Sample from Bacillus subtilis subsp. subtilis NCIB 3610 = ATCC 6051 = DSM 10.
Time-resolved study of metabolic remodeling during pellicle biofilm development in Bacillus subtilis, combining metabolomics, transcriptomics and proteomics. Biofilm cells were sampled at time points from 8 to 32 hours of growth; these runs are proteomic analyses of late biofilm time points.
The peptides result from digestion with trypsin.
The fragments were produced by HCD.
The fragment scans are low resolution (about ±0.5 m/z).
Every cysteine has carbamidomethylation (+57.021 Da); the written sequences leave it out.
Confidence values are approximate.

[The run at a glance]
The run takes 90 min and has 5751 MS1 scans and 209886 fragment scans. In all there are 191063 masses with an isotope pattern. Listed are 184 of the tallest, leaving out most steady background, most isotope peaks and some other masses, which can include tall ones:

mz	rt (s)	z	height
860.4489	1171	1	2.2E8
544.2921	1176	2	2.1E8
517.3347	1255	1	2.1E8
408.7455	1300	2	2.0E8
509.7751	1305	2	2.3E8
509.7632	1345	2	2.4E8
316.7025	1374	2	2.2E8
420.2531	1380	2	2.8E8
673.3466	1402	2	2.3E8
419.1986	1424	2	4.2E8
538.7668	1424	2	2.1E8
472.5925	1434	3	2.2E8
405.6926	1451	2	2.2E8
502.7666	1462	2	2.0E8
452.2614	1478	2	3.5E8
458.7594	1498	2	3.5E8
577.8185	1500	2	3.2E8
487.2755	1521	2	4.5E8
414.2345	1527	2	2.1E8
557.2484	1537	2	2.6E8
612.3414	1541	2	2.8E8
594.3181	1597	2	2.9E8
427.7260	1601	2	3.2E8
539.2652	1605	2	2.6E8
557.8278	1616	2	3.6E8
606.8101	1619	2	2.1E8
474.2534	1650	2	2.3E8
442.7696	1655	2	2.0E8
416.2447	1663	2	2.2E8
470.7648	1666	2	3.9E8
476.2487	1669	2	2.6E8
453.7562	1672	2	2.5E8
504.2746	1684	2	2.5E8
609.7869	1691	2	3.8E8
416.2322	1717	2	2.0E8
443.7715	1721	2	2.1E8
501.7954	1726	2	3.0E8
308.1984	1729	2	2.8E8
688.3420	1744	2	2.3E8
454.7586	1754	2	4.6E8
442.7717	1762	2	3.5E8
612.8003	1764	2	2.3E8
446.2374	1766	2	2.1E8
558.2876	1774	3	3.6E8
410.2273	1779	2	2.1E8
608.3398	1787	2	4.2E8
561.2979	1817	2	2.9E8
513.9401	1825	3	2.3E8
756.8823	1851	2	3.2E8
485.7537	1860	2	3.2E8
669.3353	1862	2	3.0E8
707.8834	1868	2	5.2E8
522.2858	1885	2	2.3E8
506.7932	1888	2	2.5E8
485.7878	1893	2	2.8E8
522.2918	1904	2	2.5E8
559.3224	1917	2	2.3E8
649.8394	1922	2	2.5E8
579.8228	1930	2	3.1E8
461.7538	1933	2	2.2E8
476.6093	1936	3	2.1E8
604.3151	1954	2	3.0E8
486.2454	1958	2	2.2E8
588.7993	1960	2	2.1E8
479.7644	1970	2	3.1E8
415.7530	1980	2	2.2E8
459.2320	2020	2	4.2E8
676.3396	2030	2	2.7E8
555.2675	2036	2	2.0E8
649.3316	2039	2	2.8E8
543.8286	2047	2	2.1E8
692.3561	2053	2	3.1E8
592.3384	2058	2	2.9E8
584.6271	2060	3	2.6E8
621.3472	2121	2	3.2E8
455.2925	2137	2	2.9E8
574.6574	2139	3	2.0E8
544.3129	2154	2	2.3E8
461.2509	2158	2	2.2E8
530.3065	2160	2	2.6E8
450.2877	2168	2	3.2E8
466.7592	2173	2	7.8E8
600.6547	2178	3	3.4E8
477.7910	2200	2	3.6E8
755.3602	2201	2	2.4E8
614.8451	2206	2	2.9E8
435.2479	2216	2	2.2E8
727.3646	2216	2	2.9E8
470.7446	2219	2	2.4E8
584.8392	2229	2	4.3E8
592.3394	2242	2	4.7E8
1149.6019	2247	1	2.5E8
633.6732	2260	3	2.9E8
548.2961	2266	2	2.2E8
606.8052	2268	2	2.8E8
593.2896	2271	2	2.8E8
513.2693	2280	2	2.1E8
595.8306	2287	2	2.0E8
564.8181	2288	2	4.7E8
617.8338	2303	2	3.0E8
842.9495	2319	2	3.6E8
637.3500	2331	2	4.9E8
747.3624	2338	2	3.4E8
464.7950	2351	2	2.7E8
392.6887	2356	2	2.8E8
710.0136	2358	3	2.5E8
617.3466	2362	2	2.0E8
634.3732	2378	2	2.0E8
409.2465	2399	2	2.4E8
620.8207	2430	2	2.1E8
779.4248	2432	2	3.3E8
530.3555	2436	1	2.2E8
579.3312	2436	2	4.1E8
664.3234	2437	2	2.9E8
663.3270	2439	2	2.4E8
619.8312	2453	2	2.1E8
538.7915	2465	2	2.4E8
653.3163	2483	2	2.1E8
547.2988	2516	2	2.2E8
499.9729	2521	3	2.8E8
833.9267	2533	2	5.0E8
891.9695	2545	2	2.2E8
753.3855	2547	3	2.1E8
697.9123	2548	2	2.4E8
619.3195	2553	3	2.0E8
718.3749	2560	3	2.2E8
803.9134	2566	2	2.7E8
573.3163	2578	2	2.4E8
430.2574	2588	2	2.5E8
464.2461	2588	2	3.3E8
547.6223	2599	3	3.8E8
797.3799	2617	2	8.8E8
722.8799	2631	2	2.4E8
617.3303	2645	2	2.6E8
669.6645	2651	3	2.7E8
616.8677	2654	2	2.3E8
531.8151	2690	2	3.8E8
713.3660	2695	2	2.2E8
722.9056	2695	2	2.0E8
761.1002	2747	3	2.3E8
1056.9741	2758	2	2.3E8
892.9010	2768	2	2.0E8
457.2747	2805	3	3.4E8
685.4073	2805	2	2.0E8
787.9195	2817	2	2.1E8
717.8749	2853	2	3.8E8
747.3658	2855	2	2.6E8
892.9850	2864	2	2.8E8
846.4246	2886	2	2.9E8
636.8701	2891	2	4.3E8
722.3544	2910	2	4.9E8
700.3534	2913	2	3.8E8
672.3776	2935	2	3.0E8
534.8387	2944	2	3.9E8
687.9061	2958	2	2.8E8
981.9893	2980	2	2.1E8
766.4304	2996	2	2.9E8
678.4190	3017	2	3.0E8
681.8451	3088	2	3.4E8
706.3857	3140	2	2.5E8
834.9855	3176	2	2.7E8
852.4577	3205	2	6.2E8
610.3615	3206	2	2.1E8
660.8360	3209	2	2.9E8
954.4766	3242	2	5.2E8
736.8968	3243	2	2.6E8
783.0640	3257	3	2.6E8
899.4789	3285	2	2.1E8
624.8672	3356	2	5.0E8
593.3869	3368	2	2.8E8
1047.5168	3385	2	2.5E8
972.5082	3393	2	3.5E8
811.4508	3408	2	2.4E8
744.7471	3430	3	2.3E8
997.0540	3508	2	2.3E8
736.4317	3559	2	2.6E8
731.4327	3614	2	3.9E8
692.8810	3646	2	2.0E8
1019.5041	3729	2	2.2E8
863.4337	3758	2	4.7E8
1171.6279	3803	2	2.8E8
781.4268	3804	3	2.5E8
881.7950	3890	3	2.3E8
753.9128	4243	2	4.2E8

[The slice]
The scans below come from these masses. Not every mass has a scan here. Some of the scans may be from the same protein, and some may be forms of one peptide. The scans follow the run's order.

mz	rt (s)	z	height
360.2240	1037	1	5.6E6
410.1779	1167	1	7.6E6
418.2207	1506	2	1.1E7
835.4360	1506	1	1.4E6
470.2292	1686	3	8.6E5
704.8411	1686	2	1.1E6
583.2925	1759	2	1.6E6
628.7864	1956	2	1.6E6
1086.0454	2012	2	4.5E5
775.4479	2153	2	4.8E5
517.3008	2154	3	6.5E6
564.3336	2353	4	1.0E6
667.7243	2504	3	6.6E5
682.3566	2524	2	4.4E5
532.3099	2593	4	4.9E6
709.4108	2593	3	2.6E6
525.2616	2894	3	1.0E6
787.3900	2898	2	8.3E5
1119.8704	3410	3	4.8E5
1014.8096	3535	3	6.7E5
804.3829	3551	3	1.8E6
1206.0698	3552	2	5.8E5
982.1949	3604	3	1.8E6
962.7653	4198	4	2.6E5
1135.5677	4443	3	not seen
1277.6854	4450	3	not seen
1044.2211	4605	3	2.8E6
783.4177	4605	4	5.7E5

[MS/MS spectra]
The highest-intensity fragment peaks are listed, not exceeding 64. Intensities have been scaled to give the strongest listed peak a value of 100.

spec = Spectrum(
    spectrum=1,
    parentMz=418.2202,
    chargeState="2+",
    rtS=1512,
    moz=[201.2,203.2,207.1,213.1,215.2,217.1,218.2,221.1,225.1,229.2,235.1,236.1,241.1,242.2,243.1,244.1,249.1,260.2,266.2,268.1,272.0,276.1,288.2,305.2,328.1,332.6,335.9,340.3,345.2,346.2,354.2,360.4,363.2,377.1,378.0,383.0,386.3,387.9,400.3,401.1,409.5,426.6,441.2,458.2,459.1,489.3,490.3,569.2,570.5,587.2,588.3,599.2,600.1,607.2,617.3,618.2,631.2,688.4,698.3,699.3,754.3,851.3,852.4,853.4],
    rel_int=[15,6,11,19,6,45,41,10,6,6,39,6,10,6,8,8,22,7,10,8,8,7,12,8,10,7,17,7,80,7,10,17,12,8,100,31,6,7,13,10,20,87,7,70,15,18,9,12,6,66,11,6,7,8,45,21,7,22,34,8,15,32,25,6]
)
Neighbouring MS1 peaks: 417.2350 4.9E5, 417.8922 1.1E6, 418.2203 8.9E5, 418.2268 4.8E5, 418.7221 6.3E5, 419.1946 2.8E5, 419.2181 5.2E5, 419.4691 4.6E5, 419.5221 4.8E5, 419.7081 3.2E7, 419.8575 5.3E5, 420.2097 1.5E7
Possible sequences:
  M[Oxidation]TELGIR, probability 0.99
Protein: HTH cro/C1-type domain-containing protein (SC09_Contig19orf01253, A0A085CBU9)
Peaks accounted for: 378.0 [b3]; 345.2 [y3]; 458.2 [y4]; 587.2 [y5]; 249.1 [b2]; 688.4 [y6]; 459.1 [y4 M+1]; 569.2 [y5-H2O]; 288.2 [y2]; 588.3 [y5 M+1]; 221.1 [a2]; 441.2 [y4-NH3]

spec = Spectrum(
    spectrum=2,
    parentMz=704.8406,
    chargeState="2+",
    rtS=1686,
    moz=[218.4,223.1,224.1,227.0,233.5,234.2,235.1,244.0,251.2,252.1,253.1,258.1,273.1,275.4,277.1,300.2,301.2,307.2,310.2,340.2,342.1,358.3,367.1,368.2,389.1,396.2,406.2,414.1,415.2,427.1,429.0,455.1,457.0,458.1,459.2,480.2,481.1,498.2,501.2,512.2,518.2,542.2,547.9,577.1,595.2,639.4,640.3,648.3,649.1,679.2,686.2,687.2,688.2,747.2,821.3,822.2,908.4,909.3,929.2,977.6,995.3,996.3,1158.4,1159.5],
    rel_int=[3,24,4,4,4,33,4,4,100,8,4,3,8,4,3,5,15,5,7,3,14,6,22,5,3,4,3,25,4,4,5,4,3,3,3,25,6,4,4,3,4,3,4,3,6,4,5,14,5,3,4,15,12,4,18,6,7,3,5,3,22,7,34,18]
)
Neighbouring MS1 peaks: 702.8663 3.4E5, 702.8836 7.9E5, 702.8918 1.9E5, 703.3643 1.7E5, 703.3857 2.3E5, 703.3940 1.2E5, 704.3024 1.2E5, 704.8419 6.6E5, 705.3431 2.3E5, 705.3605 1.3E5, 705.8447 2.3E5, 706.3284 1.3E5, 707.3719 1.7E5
Possible sequences:
  LHYSSPEDIGYK, probability 0.99
Protein: Thiamine-monophosphate kinase (thiL, O05514)
Peaks accounted for: 251.2 [b2]; 1158.4 [y10]; 414.1 [b3]; 480.2 [y4]; 223.1 [a2]; 367.1 [y3]; 995.3 [y9]; 1159.5 [y10 M+1]; 821.3 [y7]; 648.3 [y11^2]; 996.3 [y9 M+1]; 310.2 [y2]; 908.4 [y8]; 595.2 [y5]; 822.2 [y7 M+1]; 481.1 [y4 M+1]; 929.2 [b8]; 368.2 [y3 M+1]; 501.2 [b4]; 498.2 [y9^2]; 396.2 [b3-H2O]; 415.2 [b3 M+1]; 909.3 [y8 M+1]

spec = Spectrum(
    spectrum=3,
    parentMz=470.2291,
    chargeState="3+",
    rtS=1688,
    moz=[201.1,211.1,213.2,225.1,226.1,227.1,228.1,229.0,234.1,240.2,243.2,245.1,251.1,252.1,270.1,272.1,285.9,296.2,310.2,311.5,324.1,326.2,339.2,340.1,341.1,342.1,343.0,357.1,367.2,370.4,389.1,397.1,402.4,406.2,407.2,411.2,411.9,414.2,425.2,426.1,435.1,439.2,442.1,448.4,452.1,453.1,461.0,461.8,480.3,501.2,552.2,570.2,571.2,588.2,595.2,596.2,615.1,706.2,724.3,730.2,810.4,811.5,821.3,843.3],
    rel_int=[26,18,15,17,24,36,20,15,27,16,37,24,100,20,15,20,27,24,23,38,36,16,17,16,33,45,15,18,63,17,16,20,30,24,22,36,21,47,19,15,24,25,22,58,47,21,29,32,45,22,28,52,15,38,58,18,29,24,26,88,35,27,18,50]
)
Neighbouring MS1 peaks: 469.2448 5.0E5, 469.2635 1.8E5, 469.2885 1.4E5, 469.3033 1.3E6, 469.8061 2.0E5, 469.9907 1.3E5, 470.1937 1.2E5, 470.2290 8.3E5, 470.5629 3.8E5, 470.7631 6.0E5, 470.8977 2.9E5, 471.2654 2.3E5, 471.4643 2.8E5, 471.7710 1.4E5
Same neutral mass as scan 2, at another charge and at about the same time. The peaks in common include scan 2's b2, b3, b4, y2, y3, y4, y5 and y7.
Possible sequences:
  LHYSSPEDIGYK, probability 0.99
Protein: Thiamine-monophosphate kinase (thiL, O05514)
Peaks accounted for: 251.1 [b2]; 367.2 [y3]; 595.2 [y5]; 414.2 [b3]; 480.3 [y4]; 588.2 [b5]; 411.2 [y7^2]; 724.3 [y6]; 310.2 [y2]; 501.2 [b4]; 821.3 [y7]; 596.2 [y5 M+1]

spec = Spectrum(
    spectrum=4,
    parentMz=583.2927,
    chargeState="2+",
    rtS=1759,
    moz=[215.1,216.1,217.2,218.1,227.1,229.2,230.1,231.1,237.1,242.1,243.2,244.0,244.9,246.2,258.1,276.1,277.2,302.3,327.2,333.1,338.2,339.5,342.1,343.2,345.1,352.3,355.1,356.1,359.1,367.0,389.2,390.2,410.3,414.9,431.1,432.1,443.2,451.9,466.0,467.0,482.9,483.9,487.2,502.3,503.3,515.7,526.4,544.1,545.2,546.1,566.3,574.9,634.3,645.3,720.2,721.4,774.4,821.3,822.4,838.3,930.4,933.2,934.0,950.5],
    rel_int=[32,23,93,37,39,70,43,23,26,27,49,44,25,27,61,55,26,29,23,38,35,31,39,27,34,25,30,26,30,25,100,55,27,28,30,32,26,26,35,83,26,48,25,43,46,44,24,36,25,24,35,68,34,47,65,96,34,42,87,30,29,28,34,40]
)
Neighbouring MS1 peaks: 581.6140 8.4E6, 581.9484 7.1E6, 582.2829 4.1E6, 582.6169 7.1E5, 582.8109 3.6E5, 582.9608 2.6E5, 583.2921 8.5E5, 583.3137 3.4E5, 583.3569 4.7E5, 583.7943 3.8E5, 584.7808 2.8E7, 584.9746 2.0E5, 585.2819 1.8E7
Possible sequences:
  TDQTSMILEK, probability 0.99
Protein: Thiamine-monophosphate kinase (thiL, O05514)
Peaks accounted for: 389.2 [y3]; 217.2 [b2]; 720.2 [y6]; 276.1 [y2]; 502.3 [y4]; 821.3 [y7]; 345.1 [b3]; 327.2 [b3-H2O]

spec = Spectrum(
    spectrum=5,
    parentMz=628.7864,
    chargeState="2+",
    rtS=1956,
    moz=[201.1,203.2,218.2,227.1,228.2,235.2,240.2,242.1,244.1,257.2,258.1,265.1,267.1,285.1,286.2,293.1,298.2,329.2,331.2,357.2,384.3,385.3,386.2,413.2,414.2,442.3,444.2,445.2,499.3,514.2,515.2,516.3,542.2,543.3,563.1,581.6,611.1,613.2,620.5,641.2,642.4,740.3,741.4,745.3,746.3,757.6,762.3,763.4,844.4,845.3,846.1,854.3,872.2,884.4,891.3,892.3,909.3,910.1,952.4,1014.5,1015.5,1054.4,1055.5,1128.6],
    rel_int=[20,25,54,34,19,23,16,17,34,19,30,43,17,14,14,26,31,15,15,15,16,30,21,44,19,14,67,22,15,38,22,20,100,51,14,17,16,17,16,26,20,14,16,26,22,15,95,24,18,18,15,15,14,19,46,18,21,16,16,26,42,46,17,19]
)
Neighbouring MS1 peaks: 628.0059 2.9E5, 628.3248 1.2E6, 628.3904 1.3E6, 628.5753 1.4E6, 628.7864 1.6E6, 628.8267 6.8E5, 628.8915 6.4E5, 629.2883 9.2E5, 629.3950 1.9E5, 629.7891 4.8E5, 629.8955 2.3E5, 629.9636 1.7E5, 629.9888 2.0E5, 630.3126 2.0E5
Possible sequences:
  AMYEGMNELAK, probability 0.99
Protein: Thiamine-monophosphate kinase (thiL, O05514)
Peaks accounted for: 762.3 [y7]; 218.2 [y2]; 1054.4 [y9]; 891.3 [y8]; 745.3 [y7-NH3]; 203.2 [b2]; 763.4 [y7 M+1]; 909.3 [b8-NH3]; 201.1 [y2-NH3]; 892.3 [y8 M+1]; 1055.5 [y9 M+1]; 331.2 [y3]

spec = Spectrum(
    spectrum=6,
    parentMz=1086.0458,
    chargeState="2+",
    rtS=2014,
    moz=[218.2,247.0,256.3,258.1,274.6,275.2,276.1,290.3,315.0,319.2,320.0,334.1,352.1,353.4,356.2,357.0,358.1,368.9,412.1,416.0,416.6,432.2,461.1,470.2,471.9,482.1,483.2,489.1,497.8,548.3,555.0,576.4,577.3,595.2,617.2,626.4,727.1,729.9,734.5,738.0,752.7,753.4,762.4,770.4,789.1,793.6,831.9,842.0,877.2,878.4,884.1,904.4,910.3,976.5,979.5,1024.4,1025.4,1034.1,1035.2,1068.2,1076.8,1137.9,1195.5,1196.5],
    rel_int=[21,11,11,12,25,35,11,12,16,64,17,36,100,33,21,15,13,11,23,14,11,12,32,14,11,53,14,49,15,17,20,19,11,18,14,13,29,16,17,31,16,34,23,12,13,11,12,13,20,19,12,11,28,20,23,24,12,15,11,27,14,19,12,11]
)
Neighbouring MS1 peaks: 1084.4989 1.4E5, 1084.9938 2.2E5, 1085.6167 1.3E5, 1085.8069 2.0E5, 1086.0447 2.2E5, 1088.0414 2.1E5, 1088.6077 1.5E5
Possible sequences:
  TIHHSSVDVGIGDDAALYTAK as its M+1 isotope, probability 0.99
Protein: Thiamine-monophosphate kinase (thiL, O05514)
Peaks accounted for: 352.1 [b3]; 319.2 [y3]; 482.1 [y4]; 489.1 [b4]; 334.1 [b3-H2O]; 1024.4 [y10]; 762.4 [b7]; 218.2 [y2]; 877.2 [b8]; 976.5 [b9]; 576.4 [b5]; 595.2 [y5]; 548.3 [a5]; 734.5 [a7]; 1076.8 [parent-H2O^2]; 483.2 [y4 M+1]; 1025.4 [y10 M+1]

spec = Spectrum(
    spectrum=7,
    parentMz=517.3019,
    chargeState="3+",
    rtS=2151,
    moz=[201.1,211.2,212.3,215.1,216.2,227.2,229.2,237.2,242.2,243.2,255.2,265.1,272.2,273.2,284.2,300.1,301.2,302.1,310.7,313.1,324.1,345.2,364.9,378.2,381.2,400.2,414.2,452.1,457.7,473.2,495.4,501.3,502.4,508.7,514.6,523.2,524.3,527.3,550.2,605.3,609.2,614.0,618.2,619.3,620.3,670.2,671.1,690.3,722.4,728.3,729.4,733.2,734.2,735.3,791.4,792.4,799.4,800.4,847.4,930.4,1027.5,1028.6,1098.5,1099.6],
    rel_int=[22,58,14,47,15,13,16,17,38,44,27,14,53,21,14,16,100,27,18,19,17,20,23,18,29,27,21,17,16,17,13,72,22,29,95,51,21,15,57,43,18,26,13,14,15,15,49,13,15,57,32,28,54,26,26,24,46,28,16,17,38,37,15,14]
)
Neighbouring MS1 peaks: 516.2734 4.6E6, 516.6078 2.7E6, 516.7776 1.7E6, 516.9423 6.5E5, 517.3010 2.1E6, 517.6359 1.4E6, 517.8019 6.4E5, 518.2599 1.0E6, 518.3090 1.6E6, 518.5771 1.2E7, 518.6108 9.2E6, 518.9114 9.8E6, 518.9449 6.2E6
Possible sequences:
  PIIQAPMAGGITKPR, probability 0.99
Protein: Probable nitronate monooxygenase (yrpB, O05413)
Peaks accounted for: 514.6 [y10^2]; 501.3 [y4]; 211.2 [b2]; 550.2 [y11^2]; 728.3 [y7]; 272.2 [y2]; 523.2 [b5]; 799.4 [y8]; 1027.5 [y10]; 729.4 [y7 M+1]; 800.4 [y8 M+1]; 400.2 [y3]; 614.0 [y12^2]; 364.9 [y7^2]; 502.4 [y4 M+1]; 524.3 [b5 M+1]; 324.1 [b3]; 452.1 [b4]; 930.4 [y9]; 620.3 [b6]; 670.2 [y13^2]; 1098.5 [y11]

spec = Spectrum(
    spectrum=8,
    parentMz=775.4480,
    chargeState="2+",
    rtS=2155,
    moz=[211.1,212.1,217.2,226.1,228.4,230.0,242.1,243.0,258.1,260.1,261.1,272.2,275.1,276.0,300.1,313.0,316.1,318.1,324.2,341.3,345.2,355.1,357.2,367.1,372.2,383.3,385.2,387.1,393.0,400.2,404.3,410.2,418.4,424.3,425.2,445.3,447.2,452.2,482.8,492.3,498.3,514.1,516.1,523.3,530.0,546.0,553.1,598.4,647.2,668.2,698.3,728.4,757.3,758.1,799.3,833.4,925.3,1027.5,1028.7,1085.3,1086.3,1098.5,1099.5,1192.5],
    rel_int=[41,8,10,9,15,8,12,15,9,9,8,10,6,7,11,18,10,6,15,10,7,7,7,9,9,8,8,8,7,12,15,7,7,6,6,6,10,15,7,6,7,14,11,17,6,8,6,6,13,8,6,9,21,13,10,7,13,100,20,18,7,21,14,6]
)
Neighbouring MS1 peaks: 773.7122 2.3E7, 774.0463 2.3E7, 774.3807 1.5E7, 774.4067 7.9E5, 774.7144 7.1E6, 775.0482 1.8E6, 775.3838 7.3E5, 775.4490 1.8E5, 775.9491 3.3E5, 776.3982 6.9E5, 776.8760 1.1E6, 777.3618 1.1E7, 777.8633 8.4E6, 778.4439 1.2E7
The same neutral mass as scan 7, in a different charge state and at about the same time. Shared peaks include scan 7's b4, b5, y2, y3, y7, y8, y10 and y11.
Possible sequences:
  PIIQAPMAGGITKPR, probability 0.99
Protein: Probable nitronate monooxygenase (yrpB, O05413)
Peaks accounted for: 1027.5 [y10]; 211.1 [b2]; 1098.5 [y11]; 523.3 [b5]; 452.2 [b4]; 324.2 [b3]; 1099.5 [y11 M+1]; 400.2 [y3]; 799.3 [y8]; 272.2 [y2]; 728.4 [y7]; 424.3 [a4]

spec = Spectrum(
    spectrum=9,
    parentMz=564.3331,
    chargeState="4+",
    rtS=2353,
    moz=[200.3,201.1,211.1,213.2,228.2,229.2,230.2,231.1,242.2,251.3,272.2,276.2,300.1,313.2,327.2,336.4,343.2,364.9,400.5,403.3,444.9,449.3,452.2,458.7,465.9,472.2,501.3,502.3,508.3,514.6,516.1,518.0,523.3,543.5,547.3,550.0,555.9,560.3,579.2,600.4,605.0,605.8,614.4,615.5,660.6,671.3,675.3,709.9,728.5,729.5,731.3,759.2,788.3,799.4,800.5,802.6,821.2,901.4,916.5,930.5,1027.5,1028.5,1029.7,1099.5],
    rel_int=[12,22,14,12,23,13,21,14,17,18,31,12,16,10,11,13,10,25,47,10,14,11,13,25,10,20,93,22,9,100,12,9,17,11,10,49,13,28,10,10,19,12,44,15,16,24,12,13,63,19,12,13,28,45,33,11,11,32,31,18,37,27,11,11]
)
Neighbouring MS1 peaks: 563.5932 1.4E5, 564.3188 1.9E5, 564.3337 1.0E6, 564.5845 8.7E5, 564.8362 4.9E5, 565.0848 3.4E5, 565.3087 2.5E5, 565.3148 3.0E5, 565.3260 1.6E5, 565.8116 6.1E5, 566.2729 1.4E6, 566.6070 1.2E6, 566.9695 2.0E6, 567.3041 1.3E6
Compared with scan 7, the neutral mass is about 704.42 Da heavier. Recurring here: scan 7's y2, y4, y7^2, y8, y9, y10, y10^2 and y11^2.
Possible sequences:
  KFSLTKPIIQAPMAGGITKPR, probability 0.99
Protein: Probable nitronate monooxygenase (yrpB, O05413)
Peaks accounted for: 514.6 [y10^2]; 501.3 [y4]; 728.5 [y7 or b13^2]; 550.0 [y11^2]; 400.5 [y8^2 or y3]; 799.4 [y8]; 614.4 [y5]; 1027.5 [y10]; 272.2 [y2]; 364.9 [y7^2]; 671.3 [y6]; 502.3 [y4 M+1]; 251.3 [y4^2]; 930.5 [y9]; 660.6 [y19^3]; 615.5 [y5 M+1]; 336.4 [y6^2]; 276.2 [b2]; 821.2 [b16^2]; 802.6 [b7]; 465.9 [y9^2]

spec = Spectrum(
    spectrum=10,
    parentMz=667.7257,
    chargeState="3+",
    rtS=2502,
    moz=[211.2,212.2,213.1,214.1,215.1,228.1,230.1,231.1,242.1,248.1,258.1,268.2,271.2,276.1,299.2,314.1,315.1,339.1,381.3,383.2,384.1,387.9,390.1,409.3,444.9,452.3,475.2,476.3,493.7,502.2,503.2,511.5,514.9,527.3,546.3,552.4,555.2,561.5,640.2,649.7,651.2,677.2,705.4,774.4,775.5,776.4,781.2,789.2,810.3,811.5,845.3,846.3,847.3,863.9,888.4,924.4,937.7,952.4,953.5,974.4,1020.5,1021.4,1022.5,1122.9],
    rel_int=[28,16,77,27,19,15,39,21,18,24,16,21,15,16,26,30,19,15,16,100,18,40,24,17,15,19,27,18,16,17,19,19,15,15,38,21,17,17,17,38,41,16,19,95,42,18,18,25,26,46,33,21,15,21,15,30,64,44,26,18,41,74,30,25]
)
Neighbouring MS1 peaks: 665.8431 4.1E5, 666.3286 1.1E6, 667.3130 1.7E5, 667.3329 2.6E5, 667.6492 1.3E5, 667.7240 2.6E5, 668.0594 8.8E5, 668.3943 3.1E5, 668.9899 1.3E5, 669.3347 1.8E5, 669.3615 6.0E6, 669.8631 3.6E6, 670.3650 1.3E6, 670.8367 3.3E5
Relative to scan 9, the neutral mass is about 253.15 Da lighter. The peaks in common include that scan's b2. Moved by the same mass, divided by the ion's charge: scan 9's y4 to 248.1 (y2 here), y8 to 546.3 (y6 here), y9 to 677.2 (y7 here), y10 to 774.4 (y8 here), y10^2 to 387.9 (y8^2 here).
Possible sequences:
  KFSLTKPIIQAPMAGGITK, probability 0.99
Protein: Probable nitronate monooxygenase (yrpB, O05413)
Peaks accounted for: 774.4 [y8]; 775.5 [y8 M+1]; 387.9 [y8^2]; 546.3 [y6]; 845.3 [y9]; 475.2 [y5]; 248.1 [y2]; 863.9 [y17^2]; 846.3 [y9 M+1]; 705.4 [b6]; 258.1 [b2-H2O]; 276.1 [b2]; 677.2 [y7]; 514.9 [b9^2]

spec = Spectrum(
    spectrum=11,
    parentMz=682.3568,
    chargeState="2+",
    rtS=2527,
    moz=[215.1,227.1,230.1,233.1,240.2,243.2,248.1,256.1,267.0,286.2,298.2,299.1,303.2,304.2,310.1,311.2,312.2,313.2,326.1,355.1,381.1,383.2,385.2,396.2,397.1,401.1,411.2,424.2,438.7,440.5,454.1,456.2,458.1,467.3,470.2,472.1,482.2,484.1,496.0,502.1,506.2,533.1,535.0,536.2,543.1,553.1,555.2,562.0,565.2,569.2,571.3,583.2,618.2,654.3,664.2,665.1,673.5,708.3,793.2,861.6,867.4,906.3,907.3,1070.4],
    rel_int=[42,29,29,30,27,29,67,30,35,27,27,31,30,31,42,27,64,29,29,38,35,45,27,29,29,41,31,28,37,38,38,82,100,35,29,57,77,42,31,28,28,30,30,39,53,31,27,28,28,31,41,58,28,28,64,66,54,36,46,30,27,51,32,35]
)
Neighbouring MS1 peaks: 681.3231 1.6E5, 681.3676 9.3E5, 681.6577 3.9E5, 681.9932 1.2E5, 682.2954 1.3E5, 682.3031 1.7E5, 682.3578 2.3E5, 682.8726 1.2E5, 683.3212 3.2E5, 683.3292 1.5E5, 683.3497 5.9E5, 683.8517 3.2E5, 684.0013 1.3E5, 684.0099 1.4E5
Possible sequences:
  [Gln->pyro-Glu]-QECAALHLPITK, probability 0.99
Protein: Thiamine-monophosphate kinase (thiL, O05514)
Peaks accounted for: 458.1 [y4]; 482.2 [y9^2]; 248.1 [y2]; 472.1 [b4]; 673.5 [parent-H2O^2]; 543.1 [b5]; 906.3 [b8]; 793.2 [b7]; 401.1 [b3]; 571.3 [y5]; 454.1 [b4-H2O]; 708.3 [y6]; 907.3 [b8 M+1]; 411.2 [y7^2]; 230.1 [y2-H2O]; 397.1 [b7^2]

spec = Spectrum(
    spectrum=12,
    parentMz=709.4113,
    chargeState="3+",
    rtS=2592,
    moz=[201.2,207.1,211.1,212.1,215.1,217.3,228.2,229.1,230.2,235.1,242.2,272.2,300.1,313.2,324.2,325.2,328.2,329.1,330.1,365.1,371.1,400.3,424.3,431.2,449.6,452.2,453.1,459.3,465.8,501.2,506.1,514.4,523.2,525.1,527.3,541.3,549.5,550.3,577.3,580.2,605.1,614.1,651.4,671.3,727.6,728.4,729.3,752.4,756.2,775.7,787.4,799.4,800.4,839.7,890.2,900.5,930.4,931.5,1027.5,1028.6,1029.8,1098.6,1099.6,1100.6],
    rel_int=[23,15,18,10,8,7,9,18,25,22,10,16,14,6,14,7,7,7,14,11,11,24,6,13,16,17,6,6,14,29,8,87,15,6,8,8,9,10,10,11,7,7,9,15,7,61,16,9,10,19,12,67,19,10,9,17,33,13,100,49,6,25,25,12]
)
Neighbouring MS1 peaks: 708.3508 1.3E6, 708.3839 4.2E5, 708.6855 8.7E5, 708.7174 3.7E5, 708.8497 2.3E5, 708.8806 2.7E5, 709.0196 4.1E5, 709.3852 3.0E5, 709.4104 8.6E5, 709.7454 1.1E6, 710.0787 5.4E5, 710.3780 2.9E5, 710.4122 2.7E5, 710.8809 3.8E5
Against scan 9, the neutral mass is about 128.09 Da lighter. The peaks in common include that scan's y2, y4, y6, y8, y9, y9^2, y10 and y10^2.
Possible sequences:
  FSLTKPIIQAPMAGGITKPR, probability 0.99
Protein: Probable nitronate monooxygenase (yrpB, O05413)
Peaks accounted for: 1027.5 [y10]; 514.4 [y10^2]; 799.4 [y8]; 728.4 [y7]; 930.4 [y9]; 501.2 [y4]; 1098.6 [y11]; 400.3 [y3 or y8^2]; 235.1 [b2]; 800.4 [y8 M+1]; 775.7 [y15^2]; 900.5 [b8]; 272.2 [y2]; 729.3 [y7 M+1]; 207.1 [a2]; 671.3 [y6]; 330.1 [b3-H2O]; 465.8 [y9^2]; 931.5 [y9 M+1]; 431.2 [b4-H2O]; 787.4 [b7]; 839.7 [y16^2]; 577.3 [b5]; 890.2 [y17^2]; 614.1 [y12^2]

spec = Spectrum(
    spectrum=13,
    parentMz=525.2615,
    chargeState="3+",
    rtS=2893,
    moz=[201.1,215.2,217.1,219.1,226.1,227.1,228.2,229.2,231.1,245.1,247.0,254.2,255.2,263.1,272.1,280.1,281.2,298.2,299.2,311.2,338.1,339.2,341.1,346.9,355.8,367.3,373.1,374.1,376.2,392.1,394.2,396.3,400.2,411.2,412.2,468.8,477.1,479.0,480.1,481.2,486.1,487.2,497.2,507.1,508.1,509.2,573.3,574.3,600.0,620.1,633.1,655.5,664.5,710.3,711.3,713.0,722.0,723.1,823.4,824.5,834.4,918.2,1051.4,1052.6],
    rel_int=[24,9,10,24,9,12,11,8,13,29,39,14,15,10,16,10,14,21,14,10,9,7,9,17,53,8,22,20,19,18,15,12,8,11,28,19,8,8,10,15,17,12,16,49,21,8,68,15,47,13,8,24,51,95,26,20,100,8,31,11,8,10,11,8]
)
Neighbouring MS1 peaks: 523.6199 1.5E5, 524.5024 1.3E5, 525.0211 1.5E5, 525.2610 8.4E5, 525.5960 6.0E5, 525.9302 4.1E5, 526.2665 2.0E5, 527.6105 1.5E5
Possible sequences:
  MDEFDLIHSITPR, probability 0.99
Protein: Thiamine-monophosphate kinase (thiL, O05514)
Peaks accounted for: 722.0 [y12^2]; 710.3 [y6]; 573.3 [y5]; 355.8 [y6^2]; 664.5 [y11^2]; 600.0 [y10^2]; 247.0 [b2]; 823.4 [y7]; 412.2 [y7^2]; 711.3 [y6 M+1]; 219.1 [a2]; 373.1 [y3]; 468.8 [y8^2]; 376.2 [b6^2 or b3]; 486.1 [y4]; 272.1 [y2]; 574.3 [y5 M+1]; 620.1 [b5-H2O]; 824.5 [y7 M+1]; 367.3 [b6-H2O^2]

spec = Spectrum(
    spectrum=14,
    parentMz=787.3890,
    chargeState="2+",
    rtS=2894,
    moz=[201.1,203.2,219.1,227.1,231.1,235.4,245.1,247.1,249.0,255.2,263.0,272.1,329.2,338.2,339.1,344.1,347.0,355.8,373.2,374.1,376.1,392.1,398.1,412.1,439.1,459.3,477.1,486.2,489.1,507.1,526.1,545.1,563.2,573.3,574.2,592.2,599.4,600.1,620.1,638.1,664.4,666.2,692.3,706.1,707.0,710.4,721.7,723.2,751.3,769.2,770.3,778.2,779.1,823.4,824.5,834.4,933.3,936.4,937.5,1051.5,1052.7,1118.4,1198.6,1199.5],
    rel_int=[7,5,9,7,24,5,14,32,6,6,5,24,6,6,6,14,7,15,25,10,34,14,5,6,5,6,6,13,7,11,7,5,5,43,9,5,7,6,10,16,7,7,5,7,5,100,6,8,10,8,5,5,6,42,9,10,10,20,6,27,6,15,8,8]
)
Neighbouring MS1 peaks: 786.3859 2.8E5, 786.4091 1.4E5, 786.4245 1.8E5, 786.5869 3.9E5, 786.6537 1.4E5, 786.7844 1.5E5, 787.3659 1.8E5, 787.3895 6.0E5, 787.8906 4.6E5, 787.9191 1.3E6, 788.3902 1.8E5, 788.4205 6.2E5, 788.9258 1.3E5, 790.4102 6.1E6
Same neutral mass as scan 13, in a different charge state and at about the same time. Shared peaks include scan 13's y2, y3, y4, y5, y6, y6^2, y7 and y11^2.
Possible sequences:
  MDEFDLIHSITPR, probability 0.99
Protein: Thiamine-monophosphate kinase (thiL, O05514)
Peaks accounted for: 710.4 [y6]; 573.3 [y5]; 823.4 [y7]; 376.1 [b3]; 247.1 [b2]; 1051.5 [y9]; 373.2 [y3]; 272.1 [y2]; 936.4 [y8]; 638.1 [b5]; 355.8 [y6^2]; 486.2 [y4]; 751.3 [b6]; 620.1 [b5-H2O]; 219.1 [a2]; 824.5 [y7 M+1]; 574.2 [y5 M+1]; 1198.6 [y10]; 723.2 [a6]; 664.4 [y11^2]; 255.2 [y2-NH3]; 1052.7 [y9 M+1]; 937.5 [y8 M+1]; 692.3 [y6-H2O]

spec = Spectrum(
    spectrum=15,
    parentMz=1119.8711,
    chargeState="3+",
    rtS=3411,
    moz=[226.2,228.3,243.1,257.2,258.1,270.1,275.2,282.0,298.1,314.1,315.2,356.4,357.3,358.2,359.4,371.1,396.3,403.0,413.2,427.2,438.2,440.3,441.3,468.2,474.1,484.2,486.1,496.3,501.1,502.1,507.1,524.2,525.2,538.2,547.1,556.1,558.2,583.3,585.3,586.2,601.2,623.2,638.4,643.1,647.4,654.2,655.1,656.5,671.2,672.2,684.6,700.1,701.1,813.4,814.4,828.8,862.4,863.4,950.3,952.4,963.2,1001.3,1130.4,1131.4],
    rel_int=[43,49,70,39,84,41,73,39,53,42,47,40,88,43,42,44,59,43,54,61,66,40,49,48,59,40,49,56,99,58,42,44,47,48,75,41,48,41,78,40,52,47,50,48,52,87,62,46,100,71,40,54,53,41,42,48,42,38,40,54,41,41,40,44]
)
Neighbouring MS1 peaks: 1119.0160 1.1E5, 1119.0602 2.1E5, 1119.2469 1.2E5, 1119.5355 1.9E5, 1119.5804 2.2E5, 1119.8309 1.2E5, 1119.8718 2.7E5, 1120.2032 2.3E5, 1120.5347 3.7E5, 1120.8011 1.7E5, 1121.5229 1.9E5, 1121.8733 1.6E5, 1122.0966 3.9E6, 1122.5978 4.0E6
Possible sequences:
  WKENIPLANQVNQFTSVQEEWDDFYQK as its M+1 isotope, probability 0.85
Protein: Probable nitronate monooxygenase (yrpB, O05413)
Peaks accounted for: 671.2 [b5]; 585.3 [y4]; 275.2 [y2]; 438.2 [y3]; 700.1 [y5]; 952.4 [b8]; 441.3 [b7^2]; 558.2 [b4]; 315.2 [b2]; 1001.3 [y7]; 1130.4 [y8]; 586.2 [y4 M+1]

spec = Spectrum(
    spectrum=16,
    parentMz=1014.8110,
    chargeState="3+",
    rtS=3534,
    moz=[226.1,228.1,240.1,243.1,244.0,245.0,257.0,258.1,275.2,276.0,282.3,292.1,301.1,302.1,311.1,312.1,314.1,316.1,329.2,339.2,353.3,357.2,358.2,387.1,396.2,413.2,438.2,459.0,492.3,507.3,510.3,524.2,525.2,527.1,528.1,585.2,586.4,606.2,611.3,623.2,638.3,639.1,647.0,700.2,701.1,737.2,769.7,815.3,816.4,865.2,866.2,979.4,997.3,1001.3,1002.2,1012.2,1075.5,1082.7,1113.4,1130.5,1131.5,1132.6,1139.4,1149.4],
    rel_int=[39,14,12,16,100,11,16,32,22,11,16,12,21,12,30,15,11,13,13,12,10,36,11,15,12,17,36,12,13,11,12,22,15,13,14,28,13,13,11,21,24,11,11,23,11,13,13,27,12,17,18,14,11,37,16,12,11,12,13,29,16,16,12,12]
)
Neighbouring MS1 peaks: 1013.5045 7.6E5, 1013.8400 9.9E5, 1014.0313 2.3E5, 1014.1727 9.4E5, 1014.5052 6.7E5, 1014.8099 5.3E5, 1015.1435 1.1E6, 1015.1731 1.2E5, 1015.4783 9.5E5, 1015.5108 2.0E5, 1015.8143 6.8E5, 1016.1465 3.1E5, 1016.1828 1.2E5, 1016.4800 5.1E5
Possible sequences:
  ENIPLANQVNQFTSVQEEWDDFYQK, probability 0.90
Protein: Probable nitronate monooxygenase (yrpB, O05413)
Peaks accounted for: 244.0 [b2]; 1001.3 [y7]; 438.2 [y3]; 357.2 [b3]; 258.1 [y2-NH3]; 1130.5 [y8]; 585.2 [y4]; 815.3 [y6]; 638.3 [b6]; 700.2 [y5]; 275.2 [y2]; 1131.5 [y8 M+1]; 1002.2 [y7 M+1]; 979.4 [b9]; 329.2 [a3]; 1113.4 [y8-NH3]; 816.4 [y6 M+1]; 701.1 [y5 M+1]; 358.2 [b3 M+1]; 1075.5 [b10-H2O]; 639.1 [b6 M+1]

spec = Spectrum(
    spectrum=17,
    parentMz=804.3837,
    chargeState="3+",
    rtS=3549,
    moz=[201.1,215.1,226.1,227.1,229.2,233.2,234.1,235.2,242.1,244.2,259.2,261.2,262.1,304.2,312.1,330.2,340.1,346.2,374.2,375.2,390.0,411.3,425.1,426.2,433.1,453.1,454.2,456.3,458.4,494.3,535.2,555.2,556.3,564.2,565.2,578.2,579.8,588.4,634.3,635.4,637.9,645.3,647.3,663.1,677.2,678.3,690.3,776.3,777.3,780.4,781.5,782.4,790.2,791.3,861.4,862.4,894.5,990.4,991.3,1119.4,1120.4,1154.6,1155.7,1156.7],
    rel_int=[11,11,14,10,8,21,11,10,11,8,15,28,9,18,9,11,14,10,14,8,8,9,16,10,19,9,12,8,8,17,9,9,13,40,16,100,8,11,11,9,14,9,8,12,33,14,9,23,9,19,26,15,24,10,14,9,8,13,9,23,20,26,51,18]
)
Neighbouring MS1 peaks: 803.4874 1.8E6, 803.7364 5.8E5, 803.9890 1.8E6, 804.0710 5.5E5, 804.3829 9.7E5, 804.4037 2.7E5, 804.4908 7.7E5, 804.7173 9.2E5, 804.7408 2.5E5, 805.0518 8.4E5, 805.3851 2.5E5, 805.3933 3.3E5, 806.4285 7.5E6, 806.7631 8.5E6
Possible sequences:
  TAGCCLIGTASTVEEALLMEER, probability 0.99
Protein: Probable nitronate monooxygenase (yrpB, O05413)
Peaks accounted for: 1155.7 [y21^2]; 564.2 [y4]; 677.2 [y5]; 790.2 [y6 or y14^2]; 1119.4 [y9]; 776.3 [b7]; 1120.4 [y9 M+1]; 433.1 [y3]; 304.2 [y2]; 565.2 [y4 M+1]; 861.4 [y7]; 678.3 [y5 M+1]; 990.4 [y8 or b19^2]; 862.4 [y7 M+1]; 777.3 [b7 M+1]; 390.0 [b4]

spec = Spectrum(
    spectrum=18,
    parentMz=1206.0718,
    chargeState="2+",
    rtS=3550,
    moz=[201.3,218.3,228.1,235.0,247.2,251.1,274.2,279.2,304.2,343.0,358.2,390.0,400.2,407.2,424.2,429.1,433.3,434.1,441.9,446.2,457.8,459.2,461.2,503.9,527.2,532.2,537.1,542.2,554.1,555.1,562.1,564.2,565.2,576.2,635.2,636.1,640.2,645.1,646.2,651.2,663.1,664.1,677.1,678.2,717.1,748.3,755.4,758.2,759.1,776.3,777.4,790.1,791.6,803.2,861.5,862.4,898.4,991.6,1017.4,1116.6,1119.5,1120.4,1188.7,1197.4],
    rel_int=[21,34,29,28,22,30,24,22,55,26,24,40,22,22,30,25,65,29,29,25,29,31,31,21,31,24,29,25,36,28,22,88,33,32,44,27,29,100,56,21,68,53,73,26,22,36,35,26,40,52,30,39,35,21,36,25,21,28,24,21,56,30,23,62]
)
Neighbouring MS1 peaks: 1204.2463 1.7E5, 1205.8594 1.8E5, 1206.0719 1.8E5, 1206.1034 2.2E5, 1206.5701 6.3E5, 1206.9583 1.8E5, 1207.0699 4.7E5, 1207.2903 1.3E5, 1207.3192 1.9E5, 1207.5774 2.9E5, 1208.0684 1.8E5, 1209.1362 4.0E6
Same neutral mass as scan 17, at another charge and at about the same time. Recurring here: that scan's b4, b7, y2, y3, y4, y5, y7 and y9.
Possible sequences:
  TAGCCLIGTASTVEEALLMEER, probability 0.99
Protein: Probable nitronate monooxygenase (yrpB, O05413)
Peaks accounted for: 645.1 [b6-H2O]; 564.2 [y4]; 677.1 [y5]; 663.1 [b6]; 433.3 [y3]; 1197.4 [parent-H2O^2]; 1119.5 [y9]; 304.2 [y2]; 776.3 [b7]; 390.0 [b4]; 790.1 [y6 or y14^2]; 861.5 [y7]; 565.2 [y4 M+1]; 1120.4 [y9 M+1]; 777.4 [b7 M+1]; 678.2 [y5 M+1]; 758.2 [b7-H2O]; 862.4 [y7 M+1]; 532.2 [b5-H2O]

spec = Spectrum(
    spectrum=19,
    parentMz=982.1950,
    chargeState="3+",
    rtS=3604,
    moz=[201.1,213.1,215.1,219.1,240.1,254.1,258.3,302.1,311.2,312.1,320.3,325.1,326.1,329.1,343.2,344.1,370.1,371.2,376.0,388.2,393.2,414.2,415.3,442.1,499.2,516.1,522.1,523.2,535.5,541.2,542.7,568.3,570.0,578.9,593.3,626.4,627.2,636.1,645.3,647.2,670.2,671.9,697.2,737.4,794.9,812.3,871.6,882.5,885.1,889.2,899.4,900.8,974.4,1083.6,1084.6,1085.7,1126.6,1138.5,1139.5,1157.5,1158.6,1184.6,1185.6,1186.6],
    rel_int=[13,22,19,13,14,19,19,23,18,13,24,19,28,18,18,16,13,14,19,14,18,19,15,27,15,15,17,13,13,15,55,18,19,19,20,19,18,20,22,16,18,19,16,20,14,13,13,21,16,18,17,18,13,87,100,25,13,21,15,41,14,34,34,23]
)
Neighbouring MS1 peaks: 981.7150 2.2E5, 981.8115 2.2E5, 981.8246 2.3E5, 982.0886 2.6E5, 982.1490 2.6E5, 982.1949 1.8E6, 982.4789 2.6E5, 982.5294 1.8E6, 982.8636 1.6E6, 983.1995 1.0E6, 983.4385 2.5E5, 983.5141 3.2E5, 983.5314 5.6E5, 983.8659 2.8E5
Possible sequences:
  LASAVSNQGALGSLASGYLTPDLLEQQIK, probability 0.90
Protein: Probable nitronate monooxygenase (yrpB, O05413)
Peaks accounted for: 1083.6 [y9]; 542.7 [y9^2]; 1184.6 [y10]; 442.1 [b5]; 645.3 [y5]; 1138.5 [b13-H2O]; 254.1 [b3-H2O]; 626.4 [b14-H2O^2 or b7-NH3]; 325.1 [b4-H2O]; 343.2 [b4]; 899.4 [b10]; 516.1 [y4]; 499.2 [y4-NH3]; 1139.5 [b13-H2O M+1]; 388.2 [y3]; 871.6 [y7]

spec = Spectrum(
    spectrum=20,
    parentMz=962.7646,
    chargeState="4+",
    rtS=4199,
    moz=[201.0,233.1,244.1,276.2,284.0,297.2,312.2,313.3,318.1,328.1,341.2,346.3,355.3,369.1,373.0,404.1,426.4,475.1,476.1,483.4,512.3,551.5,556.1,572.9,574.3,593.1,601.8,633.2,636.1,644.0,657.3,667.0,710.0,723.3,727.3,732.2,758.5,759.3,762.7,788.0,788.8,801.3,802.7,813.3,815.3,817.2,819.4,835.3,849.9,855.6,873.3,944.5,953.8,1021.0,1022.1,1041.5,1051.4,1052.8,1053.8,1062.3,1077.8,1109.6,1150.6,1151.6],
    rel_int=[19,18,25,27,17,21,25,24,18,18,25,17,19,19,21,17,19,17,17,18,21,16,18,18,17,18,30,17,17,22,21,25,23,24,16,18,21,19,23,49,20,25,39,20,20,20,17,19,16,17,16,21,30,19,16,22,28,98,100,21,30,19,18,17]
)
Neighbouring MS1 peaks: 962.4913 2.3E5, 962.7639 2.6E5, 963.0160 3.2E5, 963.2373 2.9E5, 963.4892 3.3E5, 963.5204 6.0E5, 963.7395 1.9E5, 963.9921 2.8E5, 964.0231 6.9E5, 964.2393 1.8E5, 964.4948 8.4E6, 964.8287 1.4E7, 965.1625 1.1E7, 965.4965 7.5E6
Possible sequences:
  GAFLPSKGESAVGLMALIPQAADALSVPVIAAGGM[Oxidation]IDHR[Deamidated], probability 0.35
Protein: Probable nitronate monooxygenase (yrpB, O05413), if the peptide is right
Peaks accounted for: 1053.8 [y21^2]; 802.7 [y7]; 276.2 [b3]; 944.5 [y9]; 758.5 [b8]; 873.3 [y8]

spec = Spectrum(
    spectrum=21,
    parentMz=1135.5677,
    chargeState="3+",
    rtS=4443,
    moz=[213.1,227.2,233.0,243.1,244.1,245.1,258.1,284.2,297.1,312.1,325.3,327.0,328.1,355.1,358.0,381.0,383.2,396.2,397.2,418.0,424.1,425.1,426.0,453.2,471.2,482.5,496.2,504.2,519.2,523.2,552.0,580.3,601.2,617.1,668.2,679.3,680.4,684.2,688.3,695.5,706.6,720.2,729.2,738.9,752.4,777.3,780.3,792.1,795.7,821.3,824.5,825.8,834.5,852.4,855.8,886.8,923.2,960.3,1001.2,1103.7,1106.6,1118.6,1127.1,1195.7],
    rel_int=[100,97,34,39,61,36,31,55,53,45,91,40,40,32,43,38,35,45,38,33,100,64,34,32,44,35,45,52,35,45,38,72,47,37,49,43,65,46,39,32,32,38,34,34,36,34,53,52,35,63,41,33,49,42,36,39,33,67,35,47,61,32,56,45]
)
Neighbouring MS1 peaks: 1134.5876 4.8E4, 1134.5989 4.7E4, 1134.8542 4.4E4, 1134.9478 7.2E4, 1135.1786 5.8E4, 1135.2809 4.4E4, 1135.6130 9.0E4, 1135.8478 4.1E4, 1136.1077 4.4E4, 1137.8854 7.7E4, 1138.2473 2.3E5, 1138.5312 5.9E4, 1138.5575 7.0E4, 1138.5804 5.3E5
Possible sequences: unassigned

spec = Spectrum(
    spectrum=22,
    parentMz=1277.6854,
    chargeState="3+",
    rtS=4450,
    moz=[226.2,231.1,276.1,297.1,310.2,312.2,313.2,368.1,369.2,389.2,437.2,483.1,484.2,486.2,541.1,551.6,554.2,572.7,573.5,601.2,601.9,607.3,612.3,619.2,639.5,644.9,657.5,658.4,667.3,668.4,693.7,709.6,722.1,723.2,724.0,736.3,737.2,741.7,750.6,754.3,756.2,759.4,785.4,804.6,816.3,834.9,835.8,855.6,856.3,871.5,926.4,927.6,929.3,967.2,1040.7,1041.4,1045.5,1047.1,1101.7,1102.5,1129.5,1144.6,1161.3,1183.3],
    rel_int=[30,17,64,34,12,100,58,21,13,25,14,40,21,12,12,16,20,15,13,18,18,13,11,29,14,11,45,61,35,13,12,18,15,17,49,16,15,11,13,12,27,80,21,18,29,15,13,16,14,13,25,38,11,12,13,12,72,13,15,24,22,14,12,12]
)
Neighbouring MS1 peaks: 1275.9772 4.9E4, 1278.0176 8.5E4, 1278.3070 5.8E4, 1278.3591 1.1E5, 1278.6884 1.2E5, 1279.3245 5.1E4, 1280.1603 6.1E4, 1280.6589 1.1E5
Possible sequences:
  GAFLPSKGESAVGLMALIPQAADALSVPVIAAGGMIDHR, probability 0.99
Protein: Probable nitronate monooxygenase (yrpB, O05413)
Peaks accounted for: 312.2 [y2]; 759.4 [b16^2]; 1045.5 [b11]; 276.1 [b3]; 927.6 [y9]; 389.2 [b4]; 785.4 [y7]; 572.7 [b12^2]; 1101.7 [y22^2]; 1144.6 [b12]; 856.3 [y8]; 1040.7 [y10]

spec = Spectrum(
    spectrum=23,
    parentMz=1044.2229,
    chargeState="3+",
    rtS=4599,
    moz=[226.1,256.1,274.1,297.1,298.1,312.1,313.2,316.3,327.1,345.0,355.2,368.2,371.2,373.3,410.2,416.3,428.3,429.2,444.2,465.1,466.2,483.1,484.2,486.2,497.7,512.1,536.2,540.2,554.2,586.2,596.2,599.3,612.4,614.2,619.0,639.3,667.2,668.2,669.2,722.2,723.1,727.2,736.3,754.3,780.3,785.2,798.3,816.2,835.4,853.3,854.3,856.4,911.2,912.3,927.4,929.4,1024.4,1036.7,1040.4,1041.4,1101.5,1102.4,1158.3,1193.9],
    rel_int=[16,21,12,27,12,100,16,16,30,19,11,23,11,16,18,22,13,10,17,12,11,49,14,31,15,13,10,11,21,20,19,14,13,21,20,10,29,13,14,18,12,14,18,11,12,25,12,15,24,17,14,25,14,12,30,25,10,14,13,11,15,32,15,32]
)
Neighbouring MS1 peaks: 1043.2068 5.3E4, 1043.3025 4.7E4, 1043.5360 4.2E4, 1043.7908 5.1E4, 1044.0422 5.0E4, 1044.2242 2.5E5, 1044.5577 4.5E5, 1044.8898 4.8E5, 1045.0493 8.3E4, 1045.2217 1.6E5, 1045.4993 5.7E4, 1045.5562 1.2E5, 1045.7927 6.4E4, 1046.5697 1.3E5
Compared with scan 22, this peptide measures about 700.39 Da lighter. Shared peaks include that scan's y2, y7, y8, y9, y10 and y22^2. Moved by the same mass: scan 22's b11 to 345.0 (b4 here), b12 to 444.2 (b5 here).
Possible sequences:
  GESAVGLMALIPQAADALSVPVIAAGGMIDHR, probability 0.90
Protein: Probable nitronate monooxygenase (yrpB, O05413)
Peaks accounted for: 312.1 [y2]; 483.1 [b6-H2O]; 1102.4 [b23^2]; 1193.9 [y24^2]; 327.1 [b4-H2O]; 927.4 [y9]; 856.4 [y8]; 785.2 [y7]; 929.4 [b10]; 256.1 [b3-H2O]; 614.2 [b7]; 619.0 [y12^2]; 586.2 [a7]; 345.0 [b4]; 444.2 [b5]; 1101.5 [y22^2]; 1158.3 [y23^2]; 484.2 [b6-H2O M+1]; 1040.4 [y10]; 798.3 [b9-H2O or b17^2]; 274.1 [b3]; 540.2 [y4]

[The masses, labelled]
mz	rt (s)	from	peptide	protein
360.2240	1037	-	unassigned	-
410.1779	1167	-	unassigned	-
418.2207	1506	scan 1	M[Oxidation]TELGIR	HTH cro/C1-type domain-containing protein (A0A085CBU9)
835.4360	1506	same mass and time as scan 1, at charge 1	M[Oxidation]TELGIR	HTH cro/C1-type domain-containing protein (A0A085CBU9)
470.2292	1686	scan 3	LHYSSPEDIGYK	thiL
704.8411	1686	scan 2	LHYSSPEDIGYK	thiL
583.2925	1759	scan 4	TDQTSMILEK	thiL
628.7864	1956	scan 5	AMYEGMNELAK	thiL
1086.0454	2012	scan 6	TIHHSSVDVGIGDDAALYTAK as its M+1 isotope	thiL
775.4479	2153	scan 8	PIIQAPMAGGITKPR	yrpB
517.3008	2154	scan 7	PIIQAPMAGGITKPR	yrpB
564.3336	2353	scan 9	KFSLTKPIIQAPMAGGITKPR	yrpB
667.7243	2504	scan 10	KFSLTKPIIQAPMAGGITK	yrpB
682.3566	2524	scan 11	[Gln->pyro-Glu]-QECAALHLPITK	thiL
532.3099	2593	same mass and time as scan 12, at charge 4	FSLTKPIIQAPMAGGITKPR	yrpB
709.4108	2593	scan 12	FSLTKPIIQAPMAGGITKPR	yrpB
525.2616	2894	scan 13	MDEFDLIHSITPR	thiL
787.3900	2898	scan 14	MDEFDLIHSITPR	thiL
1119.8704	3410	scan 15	WKENIPLANQVNQFTSVQEEWDDFYQK as its M+1 isotope	yrpB
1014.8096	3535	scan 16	ENIPLANQVNQFTSVQEEWDDFYQK	yrpB
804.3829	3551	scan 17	TAGCCLIGTASTVEEALLMEER	yrpB
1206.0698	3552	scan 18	TAGCCLIGTASTVEEALLMEER	yrpB
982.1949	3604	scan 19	LASAVSNQGALGSLASGYLTPDLLEQQIK	yrpB
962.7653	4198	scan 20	GAFLPSKGESAVGLMALIPQAADALSVPVIAAGGM[Oxidation]IDHR[Deamidated] (only a guess)	yrpB, if the peptide is right
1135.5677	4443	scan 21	unassigned	-
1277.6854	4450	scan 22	GAFLPSKGESAVGLMALIPQAADALSVPVIAAGGMIDHR	yrpB
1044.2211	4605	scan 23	GESAVGLMALIPQAADALSVPVIAAGGMIDHR	yrpB
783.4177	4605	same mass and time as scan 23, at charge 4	GESAVGLMALIPQAADALSVPVIAAGGMIDHR	yrpB

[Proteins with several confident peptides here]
- Scans 2, 3, 4, 5, 6, 11, 13 and 14: 6 peptides of Thiamine-monophosphate kinase (thiL, O05514). These scans cover residues 1-34, 54-65, 101-111, 282-293 and 309-318 of its 325 residues.
- Scans 7, 8, 9, 10, 12, 15, 16, 17, 18, 19, 22 and 23: 10 peptides of Probable nitronate monooxygenase (yrpB, O05413). These scans cover residues 7-56, 87-113, 142-163 and 180-218 of its 347 residues. Scan 20 may belong here too.